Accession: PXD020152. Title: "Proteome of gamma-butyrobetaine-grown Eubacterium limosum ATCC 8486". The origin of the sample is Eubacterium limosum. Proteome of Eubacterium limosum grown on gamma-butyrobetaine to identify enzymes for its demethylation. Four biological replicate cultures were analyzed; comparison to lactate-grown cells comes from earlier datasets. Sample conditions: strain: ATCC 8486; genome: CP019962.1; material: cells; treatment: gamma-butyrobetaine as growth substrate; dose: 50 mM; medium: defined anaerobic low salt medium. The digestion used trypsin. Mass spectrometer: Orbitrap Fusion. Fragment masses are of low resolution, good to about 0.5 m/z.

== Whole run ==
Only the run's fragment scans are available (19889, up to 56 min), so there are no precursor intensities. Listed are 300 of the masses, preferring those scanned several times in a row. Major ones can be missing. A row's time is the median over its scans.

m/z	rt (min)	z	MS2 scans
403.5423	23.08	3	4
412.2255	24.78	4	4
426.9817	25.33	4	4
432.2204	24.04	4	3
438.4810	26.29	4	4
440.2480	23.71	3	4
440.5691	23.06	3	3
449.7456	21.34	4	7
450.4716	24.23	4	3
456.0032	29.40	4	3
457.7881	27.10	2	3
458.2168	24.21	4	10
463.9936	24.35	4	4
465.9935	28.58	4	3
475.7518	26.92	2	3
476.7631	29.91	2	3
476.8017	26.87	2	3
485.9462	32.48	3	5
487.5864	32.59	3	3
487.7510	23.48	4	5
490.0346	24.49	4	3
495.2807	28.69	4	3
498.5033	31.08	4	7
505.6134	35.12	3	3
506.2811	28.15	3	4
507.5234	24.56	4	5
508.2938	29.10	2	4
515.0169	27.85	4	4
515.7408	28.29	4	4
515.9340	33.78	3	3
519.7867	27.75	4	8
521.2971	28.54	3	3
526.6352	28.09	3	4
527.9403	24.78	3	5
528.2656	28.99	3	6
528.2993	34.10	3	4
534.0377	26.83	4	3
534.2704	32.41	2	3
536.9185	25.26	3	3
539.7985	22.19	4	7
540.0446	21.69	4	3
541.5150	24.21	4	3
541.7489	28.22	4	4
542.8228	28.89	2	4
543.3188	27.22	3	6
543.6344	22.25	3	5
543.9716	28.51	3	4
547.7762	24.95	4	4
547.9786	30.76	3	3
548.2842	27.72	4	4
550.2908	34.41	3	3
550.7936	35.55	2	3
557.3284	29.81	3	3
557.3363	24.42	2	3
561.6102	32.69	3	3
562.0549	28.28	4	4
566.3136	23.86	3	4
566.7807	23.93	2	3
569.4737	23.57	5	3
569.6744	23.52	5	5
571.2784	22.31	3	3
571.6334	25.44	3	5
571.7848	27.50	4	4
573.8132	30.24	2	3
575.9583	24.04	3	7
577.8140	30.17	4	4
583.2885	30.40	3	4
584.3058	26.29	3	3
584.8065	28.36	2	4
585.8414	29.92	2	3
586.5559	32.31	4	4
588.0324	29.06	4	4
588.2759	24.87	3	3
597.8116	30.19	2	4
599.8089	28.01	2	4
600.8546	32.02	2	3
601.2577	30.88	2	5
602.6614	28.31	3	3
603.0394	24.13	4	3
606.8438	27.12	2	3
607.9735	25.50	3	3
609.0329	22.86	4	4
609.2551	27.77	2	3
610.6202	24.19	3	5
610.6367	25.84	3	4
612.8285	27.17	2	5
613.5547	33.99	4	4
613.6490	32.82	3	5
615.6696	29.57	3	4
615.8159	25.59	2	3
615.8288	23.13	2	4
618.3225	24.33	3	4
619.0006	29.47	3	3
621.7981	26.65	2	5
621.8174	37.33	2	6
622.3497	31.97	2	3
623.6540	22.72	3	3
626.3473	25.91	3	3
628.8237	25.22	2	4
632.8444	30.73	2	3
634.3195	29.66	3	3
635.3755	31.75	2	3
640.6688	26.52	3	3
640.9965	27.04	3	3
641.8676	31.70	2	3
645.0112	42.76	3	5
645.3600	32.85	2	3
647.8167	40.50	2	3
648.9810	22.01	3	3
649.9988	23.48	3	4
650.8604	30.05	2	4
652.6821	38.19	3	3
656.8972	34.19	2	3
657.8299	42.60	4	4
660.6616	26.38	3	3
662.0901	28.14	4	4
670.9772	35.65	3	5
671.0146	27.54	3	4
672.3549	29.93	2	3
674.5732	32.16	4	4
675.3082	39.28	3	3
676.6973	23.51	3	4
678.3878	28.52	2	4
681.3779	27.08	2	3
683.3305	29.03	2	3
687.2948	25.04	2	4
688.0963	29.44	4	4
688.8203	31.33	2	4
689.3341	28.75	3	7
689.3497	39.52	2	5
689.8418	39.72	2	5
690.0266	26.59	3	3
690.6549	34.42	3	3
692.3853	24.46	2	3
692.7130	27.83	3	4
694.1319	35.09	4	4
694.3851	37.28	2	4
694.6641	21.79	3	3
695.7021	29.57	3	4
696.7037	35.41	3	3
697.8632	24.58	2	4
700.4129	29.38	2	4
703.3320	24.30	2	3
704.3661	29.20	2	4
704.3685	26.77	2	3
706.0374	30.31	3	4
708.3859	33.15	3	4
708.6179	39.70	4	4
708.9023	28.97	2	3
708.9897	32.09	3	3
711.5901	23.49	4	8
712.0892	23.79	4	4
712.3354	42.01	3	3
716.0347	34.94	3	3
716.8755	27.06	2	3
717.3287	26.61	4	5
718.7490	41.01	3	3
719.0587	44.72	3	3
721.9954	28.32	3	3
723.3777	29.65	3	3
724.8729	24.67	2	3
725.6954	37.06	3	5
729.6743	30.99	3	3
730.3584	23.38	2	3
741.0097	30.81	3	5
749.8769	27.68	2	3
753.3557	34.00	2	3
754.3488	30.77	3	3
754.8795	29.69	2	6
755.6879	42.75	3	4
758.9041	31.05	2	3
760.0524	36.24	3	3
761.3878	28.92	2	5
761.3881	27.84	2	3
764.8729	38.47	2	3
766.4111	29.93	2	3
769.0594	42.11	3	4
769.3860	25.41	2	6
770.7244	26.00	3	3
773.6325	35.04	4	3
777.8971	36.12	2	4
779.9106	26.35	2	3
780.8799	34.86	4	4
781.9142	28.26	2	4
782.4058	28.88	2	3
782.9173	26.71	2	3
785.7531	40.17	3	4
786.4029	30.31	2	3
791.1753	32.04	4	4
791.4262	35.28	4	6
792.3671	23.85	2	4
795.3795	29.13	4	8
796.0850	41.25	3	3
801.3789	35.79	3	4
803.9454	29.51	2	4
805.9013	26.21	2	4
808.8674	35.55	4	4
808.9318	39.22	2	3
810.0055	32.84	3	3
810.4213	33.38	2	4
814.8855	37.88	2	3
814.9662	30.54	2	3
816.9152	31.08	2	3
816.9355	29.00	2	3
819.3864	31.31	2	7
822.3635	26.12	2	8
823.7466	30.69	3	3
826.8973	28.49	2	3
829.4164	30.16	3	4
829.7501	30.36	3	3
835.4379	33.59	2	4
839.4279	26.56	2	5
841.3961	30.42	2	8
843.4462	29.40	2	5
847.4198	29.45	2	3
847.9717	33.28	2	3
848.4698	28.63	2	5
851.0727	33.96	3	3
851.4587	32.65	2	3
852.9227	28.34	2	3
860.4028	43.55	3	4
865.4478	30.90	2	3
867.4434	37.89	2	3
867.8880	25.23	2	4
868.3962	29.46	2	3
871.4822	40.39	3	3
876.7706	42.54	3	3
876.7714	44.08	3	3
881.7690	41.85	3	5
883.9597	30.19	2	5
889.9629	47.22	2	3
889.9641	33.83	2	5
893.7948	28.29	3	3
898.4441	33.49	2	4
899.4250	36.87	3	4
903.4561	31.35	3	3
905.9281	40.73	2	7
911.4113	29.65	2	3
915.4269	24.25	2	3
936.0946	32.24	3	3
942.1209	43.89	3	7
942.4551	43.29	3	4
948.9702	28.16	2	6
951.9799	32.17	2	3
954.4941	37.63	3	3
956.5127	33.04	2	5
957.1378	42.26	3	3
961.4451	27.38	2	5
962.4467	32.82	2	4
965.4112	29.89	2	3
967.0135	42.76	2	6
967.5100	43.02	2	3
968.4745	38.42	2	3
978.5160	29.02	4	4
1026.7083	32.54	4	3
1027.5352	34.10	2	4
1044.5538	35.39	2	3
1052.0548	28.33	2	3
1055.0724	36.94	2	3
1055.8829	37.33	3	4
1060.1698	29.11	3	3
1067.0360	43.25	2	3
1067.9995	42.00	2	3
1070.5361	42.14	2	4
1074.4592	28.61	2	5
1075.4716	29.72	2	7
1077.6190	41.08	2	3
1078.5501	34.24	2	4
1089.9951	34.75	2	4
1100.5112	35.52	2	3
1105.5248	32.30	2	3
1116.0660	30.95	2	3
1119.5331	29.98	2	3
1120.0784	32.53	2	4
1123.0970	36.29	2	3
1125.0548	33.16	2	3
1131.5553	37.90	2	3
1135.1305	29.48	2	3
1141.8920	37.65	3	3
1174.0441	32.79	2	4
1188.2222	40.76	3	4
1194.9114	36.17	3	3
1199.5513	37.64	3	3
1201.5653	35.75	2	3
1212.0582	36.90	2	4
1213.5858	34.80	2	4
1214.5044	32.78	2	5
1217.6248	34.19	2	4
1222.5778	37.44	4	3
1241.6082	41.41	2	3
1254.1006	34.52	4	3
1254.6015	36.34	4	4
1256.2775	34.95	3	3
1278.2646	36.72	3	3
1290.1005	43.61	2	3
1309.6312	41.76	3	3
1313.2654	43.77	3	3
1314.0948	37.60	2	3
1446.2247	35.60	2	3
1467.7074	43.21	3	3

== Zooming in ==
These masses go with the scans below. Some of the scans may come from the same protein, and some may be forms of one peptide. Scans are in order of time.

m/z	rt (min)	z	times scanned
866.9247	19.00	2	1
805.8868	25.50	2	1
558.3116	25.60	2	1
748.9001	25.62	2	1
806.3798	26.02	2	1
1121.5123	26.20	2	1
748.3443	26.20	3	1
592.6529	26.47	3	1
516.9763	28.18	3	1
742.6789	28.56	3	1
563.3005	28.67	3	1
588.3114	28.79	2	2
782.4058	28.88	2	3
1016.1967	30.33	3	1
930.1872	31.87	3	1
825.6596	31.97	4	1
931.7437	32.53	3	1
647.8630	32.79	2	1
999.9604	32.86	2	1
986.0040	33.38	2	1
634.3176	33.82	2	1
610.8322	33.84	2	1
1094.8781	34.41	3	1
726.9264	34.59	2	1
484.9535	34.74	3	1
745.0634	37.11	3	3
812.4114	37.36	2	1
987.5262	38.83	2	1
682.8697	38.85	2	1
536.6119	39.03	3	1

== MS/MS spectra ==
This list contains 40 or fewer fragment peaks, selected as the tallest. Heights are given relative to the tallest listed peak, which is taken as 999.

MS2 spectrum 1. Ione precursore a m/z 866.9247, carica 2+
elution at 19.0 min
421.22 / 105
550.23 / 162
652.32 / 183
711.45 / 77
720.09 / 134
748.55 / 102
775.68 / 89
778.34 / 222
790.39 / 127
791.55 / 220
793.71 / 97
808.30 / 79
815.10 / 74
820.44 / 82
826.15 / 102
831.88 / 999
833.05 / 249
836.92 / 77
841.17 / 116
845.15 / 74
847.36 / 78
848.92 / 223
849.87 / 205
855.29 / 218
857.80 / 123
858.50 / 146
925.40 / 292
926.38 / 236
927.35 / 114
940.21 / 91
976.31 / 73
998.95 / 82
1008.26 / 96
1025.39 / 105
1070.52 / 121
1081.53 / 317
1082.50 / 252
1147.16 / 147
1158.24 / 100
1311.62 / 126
Assignments: 421.22 [y3], 550.23 [y4], 652.32 [b5], 720.09 [y12^2+], 778.34 [y6], 790.39 [b7-18], 808.30 [b7], 857.80 [precursor-18^2+], 925.40 [y7], 1070.52 [b9], 1081.53 [y9], 1082.50 [y9 13C]
Suggested sequence: FFQTQGVFDIEVM[Oxidation]R (prob. 99%)
Source protein: Methylenetetrahydrofolate reductase (B2M23_04865, A0AAC9QY83)

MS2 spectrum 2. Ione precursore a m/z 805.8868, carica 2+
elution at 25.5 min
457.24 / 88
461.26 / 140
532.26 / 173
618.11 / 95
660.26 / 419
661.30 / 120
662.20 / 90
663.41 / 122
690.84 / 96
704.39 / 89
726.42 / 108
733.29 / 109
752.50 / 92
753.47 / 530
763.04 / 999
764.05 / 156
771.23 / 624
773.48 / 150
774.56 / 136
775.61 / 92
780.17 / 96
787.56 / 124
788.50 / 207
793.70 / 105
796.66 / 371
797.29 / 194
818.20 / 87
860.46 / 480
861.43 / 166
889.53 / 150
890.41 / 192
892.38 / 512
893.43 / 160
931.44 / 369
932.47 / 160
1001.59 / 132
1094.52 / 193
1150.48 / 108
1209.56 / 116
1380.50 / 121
Assignments: 457.24 [y9-18^2+], 461.26 [y4], 532.26 [y5], 660.26 [y6], 661.30 [y6 13C], 690.84 [y13^2+], 733.29 [b7-18], 773.48 [y7], 796.66 [precursor-18^2+], 860.46 [y8], 861.43 [y8 13C], 931.44 [y9], 932.47 [y9 13C], 1094.52 [y10], 1150.48 [b11], 1209.56 [y11], 1380.50 [y13]
Suggested sequence: TEGNDYASIQASVQK (prob. 99%)
Source protein: DUF362 domain-containing protein (PTZ04_16420, A0ABT5USB1)

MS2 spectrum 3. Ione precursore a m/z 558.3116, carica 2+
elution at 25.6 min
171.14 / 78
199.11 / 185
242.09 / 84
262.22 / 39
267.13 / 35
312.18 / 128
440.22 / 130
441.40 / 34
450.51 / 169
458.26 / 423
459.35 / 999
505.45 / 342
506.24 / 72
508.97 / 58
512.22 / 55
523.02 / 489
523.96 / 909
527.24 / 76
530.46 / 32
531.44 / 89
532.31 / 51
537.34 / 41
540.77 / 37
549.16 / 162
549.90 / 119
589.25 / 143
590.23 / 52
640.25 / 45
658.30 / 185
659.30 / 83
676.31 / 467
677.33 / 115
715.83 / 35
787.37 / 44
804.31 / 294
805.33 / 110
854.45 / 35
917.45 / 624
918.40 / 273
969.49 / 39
Assignments: 171.14 [a2], 199.11 [b2], 262.22 [y2], 312.18 [b3], 440.22 [b4], 441.40 [b4 13C], 458.26 [y4], 459.35 [y8^2+], 508.97 [y9^2+], 527.24 [b5], 549.16 [precursor-18^2+], 589.25 [y5], 590.23 [y5 13C], 640.25 [b6-18], 658.30 [b6], 676.31 [y6], 677.33 [y6 13C], 787.37 [y7-17], 804.31 [y7], 805.33 [y7 13C], 854.45 [b8], 917.45 [y8], 918.40 [y8 13C], 969.49 [b9]
Suggested sequence: VVLQSMPVDK (prob. 99%)
Source protein: TIGR00266 family protein (B2M23_05970, A0AAC9QSW6)

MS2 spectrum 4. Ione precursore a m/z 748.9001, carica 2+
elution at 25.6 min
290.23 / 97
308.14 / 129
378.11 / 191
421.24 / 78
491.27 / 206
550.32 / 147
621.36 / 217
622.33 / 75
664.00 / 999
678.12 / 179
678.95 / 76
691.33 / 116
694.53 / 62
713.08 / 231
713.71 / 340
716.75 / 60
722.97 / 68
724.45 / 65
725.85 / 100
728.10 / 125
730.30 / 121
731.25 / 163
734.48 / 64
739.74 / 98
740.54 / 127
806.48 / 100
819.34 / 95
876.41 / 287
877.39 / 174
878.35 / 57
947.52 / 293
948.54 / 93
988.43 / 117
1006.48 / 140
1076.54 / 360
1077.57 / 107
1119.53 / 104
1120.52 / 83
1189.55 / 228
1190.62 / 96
Assignments: 290.23 [b3-18], 308.14 [b3], 378.11 [y3], 421.24 [b4], 491.27 [y4], 550.32 [b5], 621.36 [b6], 622.33 [b6 13C], 664.00 [y12^2+], 691.33 [y6], 713.71 [y13^2+], 739.74 [precursor-18^2+], 806.48 [b8], 819.34 [y7], 876.41 [y8], 877.39 [y8 13C], 947.52 [y9], 948.54 [y9 13C], 988.43 [b10-18], 1006.48 [b10], 1076.54 [y10], 1077.57 [y10 13C], 1119.53 [b11], 1120.52 [b11 13C], 1189.55 [y11], 1190.62 [y11 13C]
Suggested sequence: AVHLEAGQSIIC[Carbamidomethyl]AK (prob. 99%)
Source protein: TIGR00266 family protein (B2M23_05970, A0AAC9QSW6)

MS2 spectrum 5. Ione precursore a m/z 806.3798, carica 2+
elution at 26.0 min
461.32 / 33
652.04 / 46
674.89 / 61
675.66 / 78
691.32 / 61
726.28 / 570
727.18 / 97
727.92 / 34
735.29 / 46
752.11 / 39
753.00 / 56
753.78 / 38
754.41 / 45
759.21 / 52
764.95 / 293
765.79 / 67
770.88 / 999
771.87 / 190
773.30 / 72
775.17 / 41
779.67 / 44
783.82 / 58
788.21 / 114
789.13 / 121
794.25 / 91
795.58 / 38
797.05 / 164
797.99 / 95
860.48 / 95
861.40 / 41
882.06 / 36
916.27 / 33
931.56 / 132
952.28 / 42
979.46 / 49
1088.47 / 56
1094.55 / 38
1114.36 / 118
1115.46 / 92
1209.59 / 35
Against scan 2, the neutral mass is about 0.99 Da heavier. Recurring here: scan 2's y4, y7, y8, y9, y10, y11 and y13^2+.
Assignments: 461.32 [y4], 691.32 [y13^2+], 735.29 [b7-17], 752.11 [b7], 773.30 [y7], 860.48 [y8], 861.40 [y8 13C], 931.56 [y9], 952.28 [b9], 1094.55 [y10], 1209.59 [y11]
Suggested sequence: TEGN[Deamidated]DYASIQASVQK (prob. 85%); something else (prob. 15%)
Source protein: DUF362 domain-containing protein (PTZ04_16420, A0ABT5USB1)

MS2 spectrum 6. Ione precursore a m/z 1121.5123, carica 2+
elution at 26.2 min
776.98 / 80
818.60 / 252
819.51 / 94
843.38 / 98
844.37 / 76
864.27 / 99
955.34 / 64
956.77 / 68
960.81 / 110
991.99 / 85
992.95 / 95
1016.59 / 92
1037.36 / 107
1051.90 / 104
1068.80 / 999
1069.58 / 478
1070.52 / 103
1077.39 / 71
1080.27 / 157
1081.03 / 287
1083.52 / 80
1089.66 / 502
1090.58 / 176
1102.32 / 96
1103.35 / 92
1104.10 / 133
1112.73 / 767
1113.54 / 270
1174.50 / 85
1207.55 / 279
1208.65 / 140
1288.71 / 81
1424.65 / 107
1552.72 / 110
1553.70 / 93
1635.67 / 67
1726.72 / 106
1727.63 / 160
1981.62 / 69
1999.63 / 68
Assignments: 776.98 [y15^2+], 843.38 [y8], 955.34 [b9], 992.95 [y19^2+], 1112.73 [precursor-18^2+], 1174.50 [y11], 1424.65 [y13], 1552.72 [y15], 1553.70 [y15 13C]
Suggested sequence: EEGVC[Carbamidomethyl]DGAHIM[Oxidation]AIGAEENVPK (prob. 90%)
Source protein: Methylenetetrahydrofolate reductase (B2M23_04865, A0AAC9QY83)

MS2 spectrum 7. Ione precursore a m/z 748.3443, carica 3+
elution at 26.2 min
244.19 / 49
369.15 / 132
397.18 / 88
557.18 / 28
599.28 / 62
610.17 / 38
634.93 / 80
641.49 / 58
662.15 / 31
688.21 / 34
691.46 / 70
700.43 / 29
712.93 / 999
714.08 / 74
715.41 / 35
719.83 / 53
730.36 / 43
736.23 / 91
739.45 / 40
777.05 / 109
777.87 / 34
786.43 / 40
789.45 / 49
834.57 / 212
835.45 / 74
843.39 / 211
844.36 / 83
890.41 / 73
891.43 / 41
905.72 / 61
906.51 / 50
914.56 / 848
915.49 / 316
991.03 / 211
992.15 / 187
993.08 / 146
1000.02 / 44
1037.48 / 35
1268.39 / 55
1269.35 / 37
Assignments: 244.19 [y2], 397.18 [b4-18], 557.18 [b5-18], 599.28 [b11-18^2+], 610.17 [y17^3+], 634.93 [b12-18^2+], 691.46 [b13-18^2+], 700.43 [b13^2+], 712.93 [y13^2+], 715.41 [y6], 719.83 [b14-18^2+], 739.45 [y14-18^2+], 777.05 [y15^2+], 786.43 [y7], 834.57 [y16^2+], 843.39 [y8], 844.36 [y8 13C], 914.56 [y17^2+], 991.03 [b19-18^2+], 1000.02 [b19^2+]
Suggested sequence: EEGVC[Carbamidomethyl]DGAHIM[Oxidation]AIGAEENVPK selected as M+1 (prob. 90%)
Source protein: Methylenetetrahydrofolate reductase (B2M23_04865, A0AAC9QY83)

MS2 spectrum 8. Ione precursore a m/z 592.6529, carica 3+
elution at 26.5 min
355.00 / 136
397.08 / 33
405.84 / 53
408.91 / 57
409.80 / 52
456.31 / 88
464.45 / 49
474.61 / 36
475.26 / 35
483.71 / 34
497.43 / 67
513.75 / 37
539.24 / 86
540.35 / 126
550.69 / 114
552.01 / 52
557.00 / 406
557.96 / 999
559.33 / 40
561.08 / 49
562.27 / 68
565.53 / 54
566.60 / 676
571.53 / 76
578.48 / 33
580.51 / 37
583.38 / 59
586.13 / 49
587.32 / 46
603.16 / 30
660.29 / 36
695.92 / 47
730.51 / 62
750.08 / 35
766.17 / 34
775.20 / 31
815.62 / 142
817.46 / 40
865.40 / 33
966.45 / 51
Assignments: 405.84 [b8^2+], 456.31 [b9^2+], 475.26 [y5], 483.71 [y9^2+], 513.75 [b10^2+], 730.51 [b14^2+], 815.62 [b16^2+], 865.40 [y8], 966.45 [y9]
Suggested sequence: GRVQGVNVTDFQSAAVK (prob. 99%)
Source protein: Methylenetetrahydrofolate reductase (B2M23_04865, A0AAC9QY83)

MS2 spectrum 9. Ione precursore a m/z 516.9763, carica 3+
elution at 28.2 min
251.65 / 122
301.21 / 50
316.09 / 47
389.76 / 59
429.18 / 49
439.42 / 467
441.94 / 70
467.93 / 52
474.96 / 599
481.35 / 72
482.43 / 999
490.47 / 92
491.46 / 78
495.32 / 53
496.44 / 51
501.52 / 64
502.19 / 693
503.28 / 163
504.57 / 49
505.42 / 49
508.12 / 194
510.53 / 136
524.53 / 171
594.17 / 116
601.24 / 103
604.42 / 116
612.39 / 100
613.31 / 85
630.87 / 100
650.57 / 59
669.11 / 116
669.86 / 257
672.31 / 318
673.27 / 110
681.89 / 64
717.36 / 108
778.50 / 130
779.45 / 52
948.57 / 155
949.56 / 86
Assignments: 251.65 [y4^2+], 301.21 [y5^2+], 389.76 [b7^2+], 439.42 [b8^2+], 474.96 [b9^2+], 502.19 [y4], 503.28 [y4 13C], 524.53 [b10^2+], 601.24 [y5], 612.39 [y11^2+], 630.87 [b12^2+], 669.11 [y12^2+], 672.31 [y6], 673.27 [y6 13C], 778.50 [b7], 779.45 [b7 13C], 948.57 [b9], 949.56 [b9 13C]
Suggested sequence: VLIKPNLVAVPDDR (prob. 99%)
Source protein: DUF362 domain-containing protein (PTZ04_16420, A0ABT5USB1)

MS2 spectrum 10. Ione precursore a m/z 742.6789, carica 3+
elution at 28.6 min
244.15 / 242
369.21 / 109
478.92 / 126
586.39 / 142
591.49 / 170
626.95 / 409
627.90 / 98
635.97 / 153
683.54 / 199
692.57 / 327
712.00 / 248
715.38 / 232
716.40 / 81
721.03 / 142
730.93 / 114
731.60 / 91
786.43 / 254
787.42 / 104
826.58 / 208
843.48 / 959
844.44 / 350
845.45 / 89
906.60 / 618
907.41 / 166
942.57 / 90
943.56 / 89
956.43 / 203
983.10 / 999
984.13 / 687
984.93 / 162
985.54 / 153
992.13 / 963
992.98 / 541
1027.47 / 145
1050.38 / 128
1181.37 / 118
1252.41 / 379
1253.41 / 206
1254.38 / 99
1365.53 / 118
Assignments: 244.15 [y2], 478.92 [y9^2+], 586.39 [y5], 591.49 [b11-18^2+], 626.95 [b12-18^2+], 635.97 [b12^2+], 683.54 [b13-18^2+], 692.57 [b13^2+], 712.00 [b14-18^2+], 715.38 [y6], 716.40 [y6 13C], 721.03 [b14^2+], 731.60 [y14-18^2+], 786.43 [y7], 787.42 [y7 13C], 826.58 [y16^2+], 843.48 [y8], 844.44 [y8 13C], 906.60 [y17^2+], 942.57 [b18^2+], 956.43 [y9 or y18^2+], 983.10 [b19-18^2+], 992.13 [b19^2+], 1027.47 [y10]
Suggested sequence: EEGVC[Carbamidomethyl]DGAHIMAIGAEENVPK (prob. 99%)
Source protein: Methylenetetrahydrofolate reductase (B2M23_04865, A0AAC9QY83)

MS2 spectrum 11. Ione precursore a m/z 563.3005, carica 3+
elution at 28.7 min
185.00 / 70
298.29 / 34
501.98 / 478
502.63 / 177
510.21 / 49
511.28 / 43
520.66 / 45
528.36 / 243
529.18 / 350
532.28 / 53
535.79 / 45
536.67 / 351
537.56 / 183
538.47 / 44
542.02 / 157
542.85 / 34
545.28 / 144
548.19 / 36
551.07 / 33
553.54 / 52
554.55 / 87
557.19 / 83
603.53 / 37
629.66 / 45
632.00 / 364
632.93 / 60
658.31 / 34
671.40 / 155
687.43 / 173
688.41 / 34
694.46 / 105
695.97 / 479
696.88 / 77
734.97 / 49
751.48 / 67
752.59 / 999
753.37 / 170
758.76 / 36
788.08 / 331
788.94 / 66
Assignments: 185.00 [b2], 298.29 [b3], 501.98 [y14^3+], 603.53 [y11^2+], 632.00 [y12^2+], 658.31 [y6], 695.97 [y13^2+], 752.59 [y14^2+], 788.08 [y15^2+]
Suggested sequence: IAIQGEM[Oxidation]LSAGHFGIK (prob. 90%)
Source protein: Methylenetetrahydrofolate reductase (B2M23_04865, A0AAC9QY83)

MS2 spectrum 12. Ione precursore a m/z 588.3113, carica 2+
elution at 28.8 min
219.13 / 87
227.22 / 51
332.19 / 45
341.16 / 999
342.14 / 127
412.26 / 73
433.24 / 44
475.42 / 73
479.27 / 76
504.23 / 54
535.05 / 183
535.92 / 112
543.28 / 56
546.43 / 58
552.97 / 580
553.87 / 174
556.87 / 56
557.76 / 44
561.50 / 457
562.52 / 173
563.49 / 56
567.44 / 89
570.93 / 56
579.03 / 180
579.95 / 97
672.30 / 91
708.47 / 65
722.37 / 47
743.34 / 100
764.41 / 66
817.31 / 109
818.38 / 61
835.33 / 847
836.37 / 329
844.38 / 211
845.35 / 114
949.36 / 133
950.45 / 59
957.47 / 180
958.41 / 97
Assignments: 219.13 [b2], 227.22 [y2-17], 332.19 [b3], 341.16 [y3], 412.26 [y4], 433.24 [b4], 479.27 [y9^2+], 504.23 [b5], 543.28 [y5], 579.03 [precursor-18^2+], 672.30 [y6], 743.34 [y7], 764.41 [b7], 817.31 [b8-18], 835.33 [b8], 836.37 [b8 13C], 844.38 [y8], 845.35 [y8 13C], 957.47 [y9], 958.41 [y9 13C]
Suggested sequence: FAITAEMAPPK (prob. 99%)
Source protein: Methylenetetrahydrofolate reductase (B2M23_04865, A0AAC9QY83)

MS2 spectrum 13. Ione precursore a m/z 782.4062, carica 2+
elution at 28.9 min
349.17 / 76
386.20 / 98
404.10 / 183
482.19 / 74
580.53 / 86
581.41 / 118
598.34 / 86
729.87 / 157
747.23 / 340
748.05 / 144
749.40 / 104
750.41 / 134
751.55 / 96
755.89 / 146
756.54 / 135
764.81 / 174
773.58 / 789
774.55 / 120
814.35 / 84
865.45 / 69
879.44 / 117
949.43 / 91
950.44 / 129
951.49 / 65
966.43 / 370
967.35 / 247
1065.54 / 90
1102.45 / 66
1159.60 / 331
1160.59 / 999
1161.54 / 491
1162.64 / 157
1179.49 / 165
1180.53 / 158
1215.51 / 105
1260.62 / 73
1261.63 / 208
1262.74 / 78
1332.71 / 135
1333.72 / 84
Assignments: 482.19 [b5-17], 581.41 [b6-17 or y11-18^2+], 598.34 [b6], 750.41 [y7], 773.58 [precursor-18^2+], 814.35 [b8], 865.45 [y8], 949.43 [y9-17], 966.43 [y9], 967.35 [y9 13C], 1065.54 [y10], 1179.49 [y11], 1260.62 [y12-18], 1261.63 [y12-17], 1262.74 [y12-17 13C]
Suggested sequence: VQ[Deamidated]GVNVTDFQSAAVK (prob. 60%); VQGVN[Deamidated]VTDFQSAAVK (prob. 25%); something else (prob. 15%)
The doubt is over which residue is modified.
Source protein: Methylenetetrahydrofolate reductase (B2M23_04865, A0AAC9QY83)

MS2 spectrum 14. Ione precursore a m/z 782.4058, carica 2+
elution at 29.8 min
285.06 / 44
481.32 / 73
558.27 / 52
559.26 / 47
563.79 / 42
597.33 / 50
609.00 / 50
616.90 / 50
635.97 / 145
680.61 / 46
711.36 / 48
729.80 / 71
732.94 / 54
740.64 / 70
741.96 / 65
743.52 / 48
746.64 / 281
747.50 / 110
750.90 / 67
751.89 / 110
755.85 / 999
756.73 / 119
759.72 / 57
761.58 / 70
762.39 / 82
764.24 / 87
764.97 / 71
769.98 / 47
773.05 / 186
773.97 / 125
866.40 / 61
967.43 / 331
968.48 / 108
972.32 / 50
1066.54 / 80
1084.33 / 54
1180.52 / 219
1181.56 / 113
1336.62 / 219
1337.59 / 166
Assignments: 285.06 [b3], 481.32 [b5-17], 597.33 [b6], 732.94 [y14^2+], 866.40 [y8], 967.43 [y9], 968.48 [y9 13C], 1066.54 [y10], 1180.52 [y11], 1181.56 [y11 13C], 1336.62 [y13], 1337.59 [y13 13C]
Suggested sequence: VQGVNVTDFQ[Deamidated]SAAVK (prob. 90%)
Source protein: Methylenetetrahydrofolate reductase (B2M23_04865, A0AAC9QY83)

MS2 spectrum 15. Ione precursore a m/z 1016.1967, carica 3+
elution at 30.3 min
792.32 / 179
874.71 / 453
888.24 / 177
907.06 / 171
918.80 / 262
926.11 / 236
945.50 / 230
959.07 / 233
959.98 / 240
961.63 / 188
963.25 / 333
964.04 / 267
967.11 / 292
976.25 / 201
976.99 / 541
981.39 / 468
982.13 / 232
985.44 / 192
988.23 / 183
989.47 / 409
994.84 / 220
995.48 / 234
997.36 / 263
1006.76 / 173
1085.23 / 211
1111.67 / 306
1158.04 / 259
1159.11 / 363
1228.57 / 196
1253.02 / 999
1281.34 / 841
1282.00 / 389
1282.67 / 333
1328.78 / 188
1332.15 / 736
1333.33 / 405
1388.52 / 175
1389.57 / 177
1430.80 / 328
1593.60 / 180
Assignments: 792.32 [b15^2+], 874.71 [y15^2+], 888.24 [b17-18^2+ or y24^3+], 926.11 [y25^3+], 945.50 [b18^2+], 959.07 [y26^3+], 981.39 [b19^2+], 1111.67 [y19^2+], 1253.02 [y22^2+], 1281.34 [y23^2+], 1332.15 [y24^2+], 1388.52 [y25^2+]
Suggested sequence: AVVLTGPGQLEMTERPIPAC[Carbamidomethyl]GDHEVLVR selected as M+2 (prob. 85%); something else (prob. 15%)
Source protein: Enoyl reductase (ER) domain-containing protein (B2M23_15330, A0AAC9QWA1)

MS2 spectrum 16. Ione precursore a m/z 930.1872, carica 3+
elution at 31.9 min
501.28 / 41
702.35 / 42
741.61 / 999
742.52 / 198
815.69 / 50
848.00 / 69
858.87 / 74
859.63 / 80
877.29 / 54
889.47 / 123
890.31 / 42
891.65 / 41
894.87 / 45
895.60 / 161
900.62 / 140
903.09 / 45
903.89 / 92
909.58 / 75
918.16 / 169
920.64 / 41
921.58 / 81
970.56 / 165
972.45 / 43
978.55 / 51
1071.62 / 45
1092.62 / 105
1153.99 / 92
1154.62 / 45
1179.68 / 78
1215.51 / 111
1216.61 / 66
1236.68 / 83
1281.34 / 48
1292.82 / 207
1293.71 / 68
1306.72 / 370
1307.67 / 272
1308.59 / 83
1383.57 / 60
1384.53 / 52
Assignments: 702.35 [b13^2+], 741.61 [y14^2+], 858.87 [b16^2+], 900.62 [b17-18^2+], 909.58 [b17^2+], 918.16 [y17-18^2+], 970.56 [y9], 1071.62 [y10], 1153.99 [y21^2+], 1179.68 [b22^2+], 1281.34 [y24^2+], 1292.82 [b24^2+], 1306.72 [b12], 1307.67 [b12 13C]
Suggested sequence: ILVVGPVKEEELPPESTPENTVLIGK selected as M+1 (prob. 90%)
Source protein: DUF362 domain-containing protein (PTZ04_16420, A0ABT5USB1)

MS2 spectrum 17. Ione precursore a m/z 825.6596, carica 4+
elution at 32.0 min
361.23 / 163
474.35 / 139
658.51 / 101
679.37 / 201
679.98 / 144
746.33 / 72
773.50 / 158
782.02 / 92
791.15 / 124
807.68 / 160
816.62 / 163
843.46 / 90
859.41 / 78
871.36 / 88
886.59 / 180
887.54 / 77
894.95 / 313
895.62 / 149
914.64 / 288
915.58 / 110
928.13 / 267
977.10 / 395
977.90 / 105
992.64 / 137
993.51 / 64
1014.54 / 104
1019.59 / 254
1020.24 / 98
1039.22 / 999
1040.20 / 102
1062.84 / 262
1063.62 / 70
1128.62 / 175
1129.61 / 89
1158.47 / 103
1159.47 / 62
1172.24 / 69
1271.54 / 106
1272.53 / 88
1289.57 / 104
Assignments: 658.51 [b12^2+], 782.02 [b22^3+], 807.68 [b15-18^2+], 816.62 [b15^2+ or b8], 843.46 [y8], 871.36 [y24^3+], 894.95 [y25^3+], 914.64 [y17^2+], 928.13 [y26^3+], 977.10 [y27^3+], 992.64 [y19^2+], 1039.22 [y29^3+], 1062.84 [y30^3+ or b20^2+], 1172.24 [b22^2+]
Suggested sequence: IAGEFVAQLKEEGVC[Carbamidomethyl]DGAHIM[Oxidation]AIGAEENVPK selected as M+1 (prob. 85%); something else (prob. 15%)
Source protein: Methylenetetrahydrofolate reductase (B2M23_04865, A0AAC9QY83)

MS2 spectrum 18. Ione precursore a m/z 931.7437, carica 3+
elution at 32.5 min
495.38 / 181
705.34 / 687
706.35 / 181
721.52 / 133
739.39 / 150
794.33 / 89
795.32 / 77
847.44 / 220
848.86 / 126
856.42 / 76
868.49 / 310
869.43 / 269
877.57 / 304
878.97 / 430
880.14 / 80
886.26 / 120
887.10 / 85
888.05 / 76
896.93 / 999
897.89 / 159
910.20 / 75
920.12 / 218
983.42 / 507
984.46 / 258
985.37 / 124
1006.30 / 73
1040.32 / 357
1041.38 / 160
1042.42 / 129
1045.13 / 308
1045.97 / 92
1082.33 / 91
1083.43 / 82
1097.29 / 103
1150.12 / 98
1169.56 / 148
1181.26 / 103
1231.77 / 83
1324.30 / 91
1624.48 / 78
Assignments: 495.38 [y4], 705.34 [y6], 706.35 [y6 13C], 739.39 [b14-18^2+], 794.33 [b7], 847.44 [b16-18^2+], 848.86 [y15^2+], 856.42 [b16^2+], 868.49 [y7], 877.57 [y16^2+], 896.93 [b17-18^2+], 983.42 [y8], 984.46 [y8 13C], 1040.32 [b9], 1041.38 [b9 13C], 1045.13 [b19^2+], 1097.29 [b10], 1150.12 [b21^2+], 1169.56 [y10], 1231.77 [b22^2+], 1324.30 [b24^2+], 1624.48 [b15]
Suggested sequence: EEGVDYTDMGPETAESVDYPIYGQK (prob. 90%)
Source protein: Ribose 5-phosphate isomerase B (B2M23_05950, A0AAC9W2G5)

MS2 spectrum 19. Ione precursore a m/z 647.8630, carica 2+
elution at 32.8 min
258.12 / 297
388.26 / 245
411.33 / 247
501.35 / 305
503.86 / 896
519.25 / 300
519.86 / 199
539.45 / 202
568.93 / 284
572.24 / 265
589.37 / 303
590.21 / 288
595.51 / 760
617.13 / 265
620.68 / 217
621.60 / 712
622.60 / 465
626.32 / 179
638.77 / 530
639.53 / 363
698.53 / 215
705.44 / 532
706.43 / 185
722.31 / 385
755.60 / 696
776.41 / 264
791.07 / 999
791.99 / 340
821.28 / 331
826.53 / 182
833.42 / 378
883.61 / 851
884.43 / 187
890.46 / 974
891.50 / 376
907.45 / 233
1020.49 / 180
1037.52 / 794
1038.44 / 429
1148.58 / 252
Assignments: 258.12 [b3], 388.26 [y3], 501.35 [y4], 519.25 [b6], 568.93 [y11^2+], 572.24 [b7-18], 638.77 [precursor-18^2+], 705.44 [y6], 706.43 [y6 13C], 776.41 [y7], 833.42 [y8], 890.46 [y9], 891.50 [y9 13C], 907.45 [b10], 1020.49 [b11], 1037.52 [y10], 1038.44 [y10 13C], 1148.58 [b12]
Suggested sequence: TGVFGGAGFILQK (prob. 99%)
Source protein: TIGR00266 family protein (B2M23_05970, A0AAC9QSW6)

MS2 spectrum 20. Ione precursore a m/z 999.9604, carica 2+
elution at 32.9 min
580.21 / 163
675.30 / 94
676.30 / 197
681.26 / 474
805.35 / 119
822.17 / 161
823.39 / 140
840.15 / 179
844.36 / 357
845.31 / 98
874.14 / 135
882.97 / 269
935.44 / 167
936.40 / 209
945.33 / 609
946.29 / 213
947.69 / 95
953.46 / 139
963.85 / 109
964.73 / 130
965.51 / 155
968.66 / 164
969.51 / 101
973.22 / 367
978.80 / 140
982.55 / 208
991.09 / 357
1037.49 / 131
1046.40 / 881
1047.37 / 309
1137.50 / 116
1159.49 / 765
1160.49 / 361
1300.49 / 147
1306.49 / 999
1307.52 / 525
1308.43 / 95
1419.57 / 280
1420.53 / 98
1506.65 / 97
Assignments: 580.21 [y5 or b6], 675.30 [b7-18], 676.30 [b7-17], 681.26 [y6], 844.36 [y7], 845.31 [y7 13C], 882.97 [y16^2+], 935.44 [b9-18], 936.40 [b9-17], 945.33 [y8], 946.29 [y8 13C], 953.46 [b9], 991.09 [precursor-18^2+], 1037.49 [b10-17], 1046.40 [y9], 1047.37 [y9 13C], 1137.50 [b11-18], 1159.49 [y10], 1160.49 [y10 13C], 1300.49 [b12-18], 1306.49 [y11], 1307.52 [y11 13C], 1419.57 [y12 or b13], 1506.65 [y13]
Suggested sequence: SFSGNSLFLTTYTC[Carbamidomethyl]TGDK (prob. 99%)
Source protein: TIGR00266 family protein (B2M23_05970, A0AAC9QSW6)

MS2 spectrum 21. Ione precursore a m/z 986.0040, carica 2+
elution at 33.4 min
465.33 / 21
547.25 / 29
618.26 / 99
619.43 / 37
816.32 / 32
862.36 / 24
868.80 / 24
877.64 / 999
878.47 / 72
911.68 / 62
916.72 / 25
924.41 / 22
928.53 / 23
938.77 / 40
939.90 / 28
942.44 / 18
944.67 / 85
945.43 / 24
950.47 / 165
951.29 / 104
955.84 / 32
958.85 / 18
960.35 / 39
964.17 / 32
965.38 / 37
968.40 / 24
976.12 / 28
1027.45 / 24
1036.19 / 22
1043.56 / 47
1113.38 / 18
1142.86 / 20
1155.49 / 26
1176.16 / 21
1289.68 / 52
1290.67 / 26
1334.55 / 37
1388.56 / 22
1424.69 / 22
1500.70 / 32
Assignments: 547.25 [y5], 816.32 [y8], 877.64 [y17^2+], 928.53 [b9], 944.67 [y9], 1027.45 [b10], 1043.56 [y10], 1155.49 [b11], 1289.68 [y12], 1290.67 [y12 13C], 1424.69 [b14]
Suggested sequence: GC[Carbamidomethyl]PPGNVFVVQGIVGDEVK (prob. 90%)
Source protein: DUF362 domain-containing protein (PTZ04_16420, A0ABT5USB1)

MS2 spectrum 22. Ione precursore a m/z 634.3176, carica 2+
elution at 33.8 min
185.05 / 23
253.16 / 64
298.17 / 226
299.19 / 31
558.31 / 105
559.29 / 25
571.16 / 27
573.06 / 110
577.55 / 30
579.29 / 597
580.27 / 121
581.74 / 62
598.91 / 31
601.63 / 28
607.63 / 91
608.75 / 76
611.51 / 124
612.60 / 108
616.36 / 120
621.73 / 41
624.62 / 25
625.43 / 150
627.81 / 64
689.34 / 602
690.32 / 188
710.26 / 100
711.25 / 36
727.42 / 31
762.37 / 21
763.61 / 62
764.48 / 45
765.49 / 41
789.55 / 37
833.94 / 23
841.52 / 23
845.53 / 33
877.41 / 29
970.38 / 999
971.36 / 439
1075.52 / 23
Assignments: 185.05 [b2], 298.17 [b3], 558.31 [b5], 559.29 [b5 13C], 579.29 [y6], 580.27 [y6 13C], 625.43 [precursor-18^2+], 689.34 [b6], 690.32 [b6 13C], 710.26 [y7], 711.25 [y7 13C], 970.38 [y9], 971.36 [y9 13C], 1075.52 [b10]
Suggested sequence: ALIPYMPTSTSS (prob. 90%)
Source protein: TIGR00266 family protein (B2M23_05970, A0AAC9QSW6)

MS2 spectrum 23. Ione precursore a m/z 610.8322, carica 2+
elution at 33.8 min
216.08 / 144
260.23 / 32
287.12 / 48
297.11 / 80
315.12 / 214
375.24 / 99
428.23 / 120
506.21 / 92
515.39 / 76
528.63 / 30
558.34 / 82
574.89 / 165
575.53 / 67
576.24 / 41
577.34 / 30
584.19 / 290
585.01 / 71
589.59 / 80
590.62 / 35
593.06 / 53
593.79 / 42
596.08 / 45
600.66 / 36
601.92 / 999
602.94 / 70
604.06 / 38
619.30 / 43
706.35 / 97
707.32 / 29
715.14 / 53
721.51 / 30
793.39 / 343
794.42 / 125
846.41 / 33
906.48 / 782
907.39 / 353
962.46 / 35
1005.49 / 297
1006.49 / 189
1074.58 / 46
Assignments: 216.08 [b2], 260.23 [y2], 287.12 [a3], 297.11 [b3-18], 315.12 [b3], 375.24 [y3], 428.23 [b4], 506.21 [y4], 515.39 [b5], 584.19 [b6-18], 585.01 [b6-18 13C], 601.92 [precursor-18^2+], 619.30 [y5], 706.35 [y6], 707.32 [y6 13C], 793.39 [y7], 794.42 [y7 13C], 846.41 [b8], 906.48 [y8], 907.39 [y8 13C], 1005.49 [y9], 1006.49 [y9 13C], 1074.58 [b10]
Suggested sequence: NTVISSLMDLK (prob. 99%)
Source protein: DUF362 domain-containing protein (PTZ04_16420, A0ABT5USB1)

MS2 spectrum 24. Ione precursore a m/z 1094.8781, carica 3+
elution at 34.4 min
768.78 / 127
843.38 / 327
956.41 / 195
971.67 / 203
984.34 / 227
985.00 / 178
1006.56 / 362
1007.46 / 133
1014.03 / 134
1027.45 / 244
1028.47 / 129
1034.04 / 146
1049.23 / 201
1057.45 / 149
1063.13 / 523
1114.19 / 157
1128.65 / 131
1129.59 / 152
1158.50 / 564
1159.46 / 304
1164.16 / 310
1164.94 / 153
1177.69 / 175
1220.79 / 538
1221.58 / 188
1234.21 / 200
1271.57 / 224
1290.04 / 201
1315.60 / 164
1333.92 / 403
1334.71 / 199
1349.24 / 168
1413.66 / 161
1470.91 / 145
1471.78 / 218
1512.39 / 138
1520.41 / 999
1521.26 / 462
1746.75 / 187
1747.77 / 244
Relative to scan 10, this peptide measures about 1056.60 Da heavier. The peaks in common include that scan's y8 and y10. Shifted by that mass, divided by the ion's charge: that scan's b12^2+ to 1164.16 (b22^2+ here), b13^2+ to 1220.79 (b23^2+ here), b18^2+ to 1470.91 (b28^2+ here), b19^2+ to 1520.41 (b29^2+ here).
Assignments: 768.78 [y15^2+], 843.38 [y8], 956.41 [y9], 971.67 [y27^3+], 984.34 [y19^2+], 1006.56 [b19^2+], 1014.03 [b29^3+], 1027.45 [y10], 1028.47 [y10 13C], 1049.23 [y20^2+], 1057.45 [b10 or y30^3+], 1063.13 [b20^2+], 1128.65 [b21^2+], 1158.50 [y11], 1159.46 [y11 13C], 1164.16 [b22^2+], 1177.69 [y22^2+], 1220.79 [b23^2+], 1234.21 [y23^2+], 1271.57 [y12], 1315.60 [b12], 1333.92 [y25^2+], 1349.24 [b26^2+], 1413.66 [b27^2+], 1470.91 [b28^2+], 1471.78 [b14], 1512.39 [y28-18^2+], 1520.41 [b29^2+], 1746.75 [b16], 1747.77 [b16 13C]
Suggested sequence: IAGEFVAQLKEEGVC[Carbamidomethyl]DGAHIMAIGAEENVPK (prob. 99%)
Source protein: Methylenetetrahydrofolate reductase (B2M23_04865, A0AAC9QY83)

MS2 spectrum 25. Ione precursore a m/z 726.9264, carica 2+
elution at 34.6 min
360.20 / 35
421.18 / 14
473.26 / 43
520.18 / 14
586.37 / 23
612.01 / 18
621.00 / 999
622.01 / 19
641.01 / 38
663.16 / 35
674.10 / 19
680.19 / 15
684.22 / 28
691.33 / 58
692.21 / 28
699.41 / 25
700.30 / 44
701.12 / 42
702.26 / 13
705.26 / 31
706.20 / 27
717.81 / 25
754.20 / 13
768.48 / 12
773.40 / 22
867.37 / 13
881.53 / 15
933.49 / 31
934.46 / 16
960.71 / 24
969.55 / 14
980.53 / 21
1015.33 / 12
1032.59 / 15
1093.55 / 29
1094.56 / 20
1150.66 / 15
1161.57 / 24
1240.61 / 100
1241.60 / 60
Assignments: 360.20 [y4], 473.26 [y5], 586.37 [y6], 621.00 [y12^2+], 699.41 [y7], 717.81 [precursor-18^2+], 980.53 [b9], 1093.55 [b10], 1094.56 [b10 13C], 1150.66 [b11], 1240.61 [y12], 1241.60 [y12 13C]
Suggested sequence: LVPDDTLLIIGAGR (prob. 99%)
Source protein: Enoyl reductase (ER) domain-containing protein (B2M23_15330, A0AAC9QWA1)

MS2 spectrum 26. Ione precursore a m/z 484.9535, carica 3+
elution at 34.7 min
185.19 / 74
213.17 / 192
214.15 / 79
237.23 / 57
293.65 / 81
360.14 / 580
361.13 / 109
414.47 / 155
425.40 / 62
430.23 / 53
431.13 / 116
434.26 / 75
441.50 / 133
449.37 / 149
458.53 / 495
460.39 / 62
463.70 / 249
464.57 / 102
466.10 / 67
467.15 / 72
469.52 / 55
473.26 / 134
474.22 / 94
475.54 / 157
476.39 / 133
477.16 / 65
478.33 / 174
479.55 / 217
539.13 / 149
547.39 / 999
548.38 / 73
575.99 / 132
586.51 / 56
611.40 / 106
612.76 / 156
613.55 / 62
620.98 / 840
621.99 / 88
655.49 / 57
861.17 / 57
The same neutral mass as scan 25, at another charge and at about the same time. Recurring here: scan 25's y4, y5, y6 and y12^2+.
Assignments: 185.19 [a2], 213.17 [b2], 237.23 [y5^2+], 293.65 [y6^2+], 360.14 [y4], 361.13 [y4 13C], 434.26 [b8^2+], 473.26 [y5], 547.39 [b10^2+], 575.99 [b11^2+], 586.51 [y6], 611.40 [b12^2+], 620.98 [y12^2+]
Suggested sequence: LVPDDTLLIIGAGR (prob. 90%)
Source protein: Enoyl reductase (ER) domain-containing protein (B2M23_15330, A0AAC9QWA1)

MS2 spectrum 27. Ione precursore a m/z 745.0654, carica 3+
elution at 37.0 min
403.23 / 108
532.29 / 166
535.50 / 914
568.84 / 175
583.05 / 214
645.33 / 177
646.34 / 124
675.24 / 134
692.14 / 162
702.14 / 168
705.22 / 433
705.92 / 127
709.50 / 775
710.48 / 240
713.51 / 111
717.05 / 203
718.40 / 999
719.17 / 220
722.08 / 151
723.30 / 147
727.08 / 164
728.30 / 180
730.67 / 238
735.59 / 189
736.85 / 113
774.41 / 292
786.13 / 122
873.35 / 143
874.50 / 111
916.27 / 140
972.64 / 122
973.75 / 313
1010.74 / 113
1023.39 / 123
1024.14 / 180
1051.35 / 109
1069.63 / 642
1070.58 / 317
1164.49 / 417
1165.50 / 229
Assignments: 403.23 [y3], 532.29 [y4], 535.50 [y9^2+], 583.05 [b10^2+ or y10-18^2+], 645.33 [y5], 728.30 [y13^2+], 730.67 [b13^2+], 774.41 [y6], 786.13 [b14-18^2+], 873.35 [y7], 916.27 [b16^2+], 972.64 [y8 or b17^2+], 1069.63 [y9], 1070.58 [y9 13C], 1164.49 [b10], 1165.50 [b10 13C]
Suggested sequence: MKYEIIGDTLPVVELELDR (prob. 99%)
Source protein: TIGR00266 family protein (B2M23_05970, A0AAC9QSW6)

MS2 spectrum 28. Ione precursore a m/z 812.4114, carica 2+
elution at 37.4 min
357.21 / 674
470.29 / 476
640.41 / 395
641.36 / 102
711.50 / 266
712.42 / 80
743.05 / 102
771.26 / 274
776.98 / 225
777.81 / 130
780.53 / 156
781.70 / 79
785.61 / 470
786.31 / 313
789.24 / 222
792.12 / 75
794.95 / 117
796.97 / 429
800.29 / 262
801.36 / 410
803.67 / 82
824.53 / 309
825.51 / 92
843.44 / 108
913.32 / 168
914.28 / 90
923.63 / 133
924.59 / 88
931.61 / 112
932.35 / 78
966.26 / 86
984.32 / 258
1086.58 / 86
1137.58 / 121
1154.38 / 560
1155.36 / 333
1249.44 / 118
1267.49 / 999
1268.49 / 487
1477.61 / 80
Assignments: 357.21 [y3], 470.29 [y4], 640.41 [y6], 641.36 [y6 13C], 711.50 [y7], 712.42 [y7 13C], 800.29 [b6], 803.67 [precursor-18^2+], 824.53 [y8], 825.51 [y8 13C], 913.32 [b7], 914.28 [b7 13C], 923.63 [y9], 924.59 [y9 13C], 966.26 [b8-18], 984.32 [b8], 1086.58 [y10], 1154.38 [b10], 1155.36 [b10 13C], 1249.44 [b11-18], 1267.49 [b11], 1268.49 [b11 13C], 1477.61 [b13]
Suggested sequence: DM[Oxidation]DC[Carbamidomethyl]YVLAGIIPLK (prob. 99%)
Source protein: Methylenetetrahydrofolate reductase (B2M23_04865, A0AAC9QY83)

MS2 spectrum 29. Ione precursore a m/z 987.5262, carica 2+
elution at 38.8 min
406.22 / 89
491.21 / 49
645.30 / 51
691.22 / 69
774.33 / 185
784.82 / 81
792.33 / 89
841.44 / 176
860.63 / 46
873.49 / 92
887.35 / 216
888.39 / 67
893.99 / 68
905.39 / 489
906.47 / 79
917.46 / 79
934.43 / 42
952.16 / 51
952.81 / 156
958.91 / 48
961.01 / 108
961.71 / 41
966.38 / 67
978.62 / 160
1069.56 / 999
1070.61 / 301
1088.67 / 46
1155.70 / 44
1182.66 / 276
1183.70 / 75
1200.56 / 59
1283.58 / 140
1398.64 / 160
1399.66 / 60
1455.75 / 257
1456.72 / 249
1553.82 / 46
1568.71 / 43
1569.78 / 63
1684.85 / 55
Against scan 27, the neutral mass is about 259.14 Da lighter. Shared peaks include scan 27's y5, y7 and y9. Moved by the same mass: that scan's b10 to 905.39 (b8 here).
Assignments: 406.22 [b3], 491.21 [a4], 645.30 [y5], 691.22 [b6], 774.33 [y6 or b7-18], 784.82 [y14^2+], 792.33 [b7], 841.44 [y15^2+], 873.49 [y7], 887.35 [b8-18], 905.39 [b8], 906.47 [b8 13C], 978.62 [precursor-18^2+], 1069.56 [y9], 1070.61 [y9 13C], 1182.66 [y10], 1183.70 [y10 13C], 1200.56 [b11], 1283.58 [y11], 1398.64 [y12], 1399.66 [y12 13C], 1455.75 [y13], 1456.72 [y13 13C], 1553.82 [b14-18], 1568.71 [y14], 1684.85 [b15]
Suggested sequence: YEIIGDTLPVVELELDR (prob. 99%)
Source protein: TIGR00266 family protein (B2M23_05970, A0AAC9QSW6)

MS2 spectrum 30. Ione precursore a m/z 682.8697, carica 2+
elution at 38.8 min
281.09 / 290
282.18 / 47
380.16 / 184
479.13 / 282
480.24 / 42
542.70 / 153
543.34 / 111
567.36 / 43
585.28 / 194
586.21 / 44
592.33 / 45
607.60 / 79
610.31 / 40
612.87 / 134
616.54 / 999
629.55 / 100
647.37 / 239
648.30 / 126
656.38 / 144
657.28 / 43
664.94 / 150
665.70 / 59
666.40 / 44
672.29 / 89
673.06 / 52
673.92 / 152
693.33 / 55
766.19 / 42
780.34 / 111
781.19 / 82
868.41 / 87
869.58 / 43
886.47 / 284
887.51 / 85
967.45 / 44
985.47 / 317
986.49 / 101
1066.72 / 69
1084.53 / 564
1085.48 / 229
Assignments: 281.09 [y2], 380.16 [y3], 479.13 [y4], 480.24 [y4 13C], 567.36 [b5-18], 585.28 [b5], 586.21 [b5 13C], 592.33 [y5], 672.29 [b6], 673.92 [precursor-18^2+], 693.33 [y6], 780.34 [y7], 868.41 [b8-18], 869.58 [b8-18 13C], 886.47 [b8], 887.51 [b8 13C], 967.45 [b9-18], 985.47 [b9], 986.49 [b9 13C], 1084.53 [b10], 1085.48 [b10 13C]
Suggested sequence: QLETLSTIVVFD (prob. 99%)
Source protein: Enoyl reductase (ER) domain-containing protein (B2M23_15330, A0AAC9QWA1)

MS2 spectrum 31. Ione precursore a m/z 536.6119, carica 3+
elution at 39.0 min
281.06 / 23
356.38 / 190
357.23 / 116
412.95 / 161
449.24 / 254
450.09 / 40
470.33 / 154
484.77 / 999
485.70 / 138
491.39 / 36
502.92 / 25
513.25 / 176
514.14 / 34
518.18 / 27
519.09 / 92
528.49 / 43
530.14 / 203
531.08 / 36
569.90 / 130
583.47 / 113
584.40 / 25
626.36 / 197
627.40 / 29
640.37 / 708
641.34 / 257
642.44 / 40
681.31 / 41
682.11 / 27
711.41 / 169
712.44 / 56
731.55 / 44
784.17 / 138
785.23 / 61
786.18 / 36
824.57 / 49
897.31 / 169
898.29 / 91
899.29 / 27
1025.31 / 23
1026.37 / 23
Compared with scan 28, the neutral mass is about 15.99 Da lighter. The peaks in common include that scan's y3, y4, y6, y7 and y8. Shifted by that mass: scan 28's b6 to 784.17, b7 to 897.31.
Assignments: 356.38 [y7^2+], 357.23 [y3], 412.95 [y8^2+], 449.24 [b7^2+], 470.33 [y4], 484.77 [b8^2+], 513.25 [b9^2+], 569.90 [b10^2+], 583.47 [y5], 584.40 [y5 13C], 626.36 [b11^2+], 640.37 [y6], 641.34 [y6 13C], 681.31 [y12^2+], 711.41 [y7], 712.44 [y7 13C], 731.55 [b13^2+], 784.17 [b6], 785.23 [b6 13C], 824.57 [y8], 897.31 [b7], 898.29 [b7 13C], 1025.31 [b9]
Suggested sequence: DMDC[Carbamidomethyl]YVLAGIIPLK (prob. 99%)
Source protein: Methylenetetrahydrofolate reductase (B2M23_04865, A0AAC9QY83)

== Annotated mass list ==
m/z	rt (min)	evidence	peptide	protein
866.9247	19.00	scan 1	FFQTQGVFDIEVM[Oxidation]R	Methylenetetrahydrofolate reductase (A0AAC9QY83)
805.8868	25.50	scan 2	TEGNDYASIQASVQK	DUF362 domain-containing protein (A0ABT5USB1)
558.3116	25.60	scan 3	VVLQSMPVDK	TIGR00266 family protein (A0AAC9QSW6)
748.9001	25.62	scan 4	AVHLEAGQSIIC[Carbamidomethyl]AK	TIGR00266 family protein (A0AAC9QSW6)
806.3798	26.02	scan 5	TEGN[Deamidated]DYASIQASVQK	DUF362 domain-containing protein (A0ABT5USB1)
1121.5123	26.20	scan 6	EEGVC[Carbamidomethyl]DGAHIM[Oxidation]AIGAEENVPK	Methylenetetrahydrofolate reductase (A0AAC9QY83)
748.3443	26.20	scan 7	EEGVC[Carbamidomethyl]DGAHIM[Oxidation]AIGAEENVPK selected as M+1	Methylenetetrahydrofolate reductase (A0AAC9QY83)
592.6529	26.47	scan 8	GRVQGVNVTDFQSAAVK	Methylenetetrahydrofolate reductase (A0AAC9QY83)
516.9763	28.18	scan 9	VLIKPNLVAVPDDR	DUF362 domain-containing protein (A0ABT5USB1)
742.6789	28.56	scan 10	EEGVC[Carbamidomethyl]DGAHIMAIGAEENVPK	Methylenetetrahydrofolate reductase (A0AAC9QY83)
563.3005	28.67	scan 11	IAIQGEM[Oxidation]LSAGHFGIK	Methylenetetrahydrofolate reductase (A0AAC9QY83)
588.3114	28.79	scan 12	FAITAEMAPPK	Methylenetetrahydrofolate reductase (A0AAC9QY83)
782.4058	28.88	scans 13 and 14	VQGVNVTDFQ[Deamidated]SAAVK	Methylenetetrahydrofolate reductase (A0AAC9QY83)
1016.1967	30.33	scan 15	AVVLTGPGQLEMTERPIPAC[Carbamidomethyl]GDHEVLVR selected as M+2	Enoyl reductase (ER) domain-containing protein (A0AAC9QWA1)
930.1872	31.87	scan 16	ILVVGPVKEEELPPESTPENTVLIGK selected as M+1	DUF362 domain-containing protein (A0ABT5USB1)
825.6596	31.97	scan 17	IAGEFVAQLKEEGVC[Carbamidomethyl]DGAHIM[Oxidation]AIGAEENVPK selected as M+1	Methylenetetrahydrofolate reductase (A0AAC9QY83)
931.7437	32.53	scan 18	EEGVDYTDMGPETAESVDYPIYGQK	Ribose 5-phosphate isomerase B (A0AAC9W2G5)
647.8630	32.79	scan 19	TGVFGGAGFILQK	TIGR00266 family protein (A0AAC9QSW6)
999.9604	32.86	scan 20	SFSGNSLFLTTYTC[Carbamidomethyl]TGDK	TIGR00266 family protein (A0AAC9QSW6)
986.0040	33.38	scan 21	GC[Carbamidomethyl]PPGNVFVVQGIVGDEVK	DUF362 domain-containing protein (A0ABT5USB1)
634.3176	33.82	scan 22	ALIPYMPTSTSS	TIGR00266 family protein (A0AAC9QSW6)
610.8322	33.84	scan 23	NTVISSLMDLK	DUF362 domain-containing protein (A0ABT5USB1)
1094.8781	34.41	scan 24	IAGEFVAQLKEEGVC[Carbamidomethyl]DGAHIMAIGAEENVPK	Methylenetetrahydrofolate reductase (A0AAC9QY83)
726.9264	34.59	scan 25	LVPDDTLLIIGAGR	Enoyl reductase (ER) domain-containing protein (A0AAC9QWA1)
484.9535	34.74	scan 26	LVPDDTLLIIGAGR	Enoyl reductase (ER) domain-containing protein (A0AAC9QWA1)
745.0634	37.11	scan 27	MKYEIIGDTLPVVELELDR	TIGR00266 family protein (A0AAC9QSW6)
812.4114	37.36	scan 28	DM[Oxidation]DC[Carbamidomethyl]YVLAGIIPLK	Methylenetetrahydrofolate reductase (A0AAC9QY83)
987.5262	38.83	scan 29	YEIIGDTLPVVELELDR	TIGR00266 family protein (A0AAC9QSW6)
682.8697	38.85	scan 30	QLETLSTIVVFD	Enoyl reductase (ER) domain-containing protein (A0AAC9QWA1)
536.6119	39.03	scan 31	DMDC[Carbamidomethyl]YVLAGIIPLK	Methylenetetrahydrofolate reductase (A0AAC9QY83)

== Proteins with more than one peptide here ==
- Scans 1, 6, 7, 8, 10, 11, 12, 13, 14, 17, 24, 28 and 31: 8 peptides of Methylenetetrahydrofolate reductase (B2M23_04865, A0AAC9QY83). These scans cover residues 14-24, 40-56, 85-100, 183-196, 204-217 and 255-285 of its 292 residues.
- Scans 2, 5, 9, 16, 21 and 23: 5 peptides of DUF362 domain-containing protein (PTZ04_16420, A0ABT5USB1). These scans cover residues 9-23, 41-54, 308-318, 330-355 and 369-387 of its 401 residues.
- Scans 3, 4, 19, 20, 22, 27 and 29: 7 peptides of TIGR00266 family protein (B2M23_05970, A0AAC9QSW6). These scans cover residues 1-19, 54-71, 86-99, 121-133, 204-213 and 217-228 of its 228 residues.
- Scans 15, 25, 26 and 30: 3 peptides of Enoyl reductase (ER) domain-containing protein (B2M23_15330, A0AAC9QWA1). These scans cover residues 3-30, 164-177 and 334-345 of its 345 residues.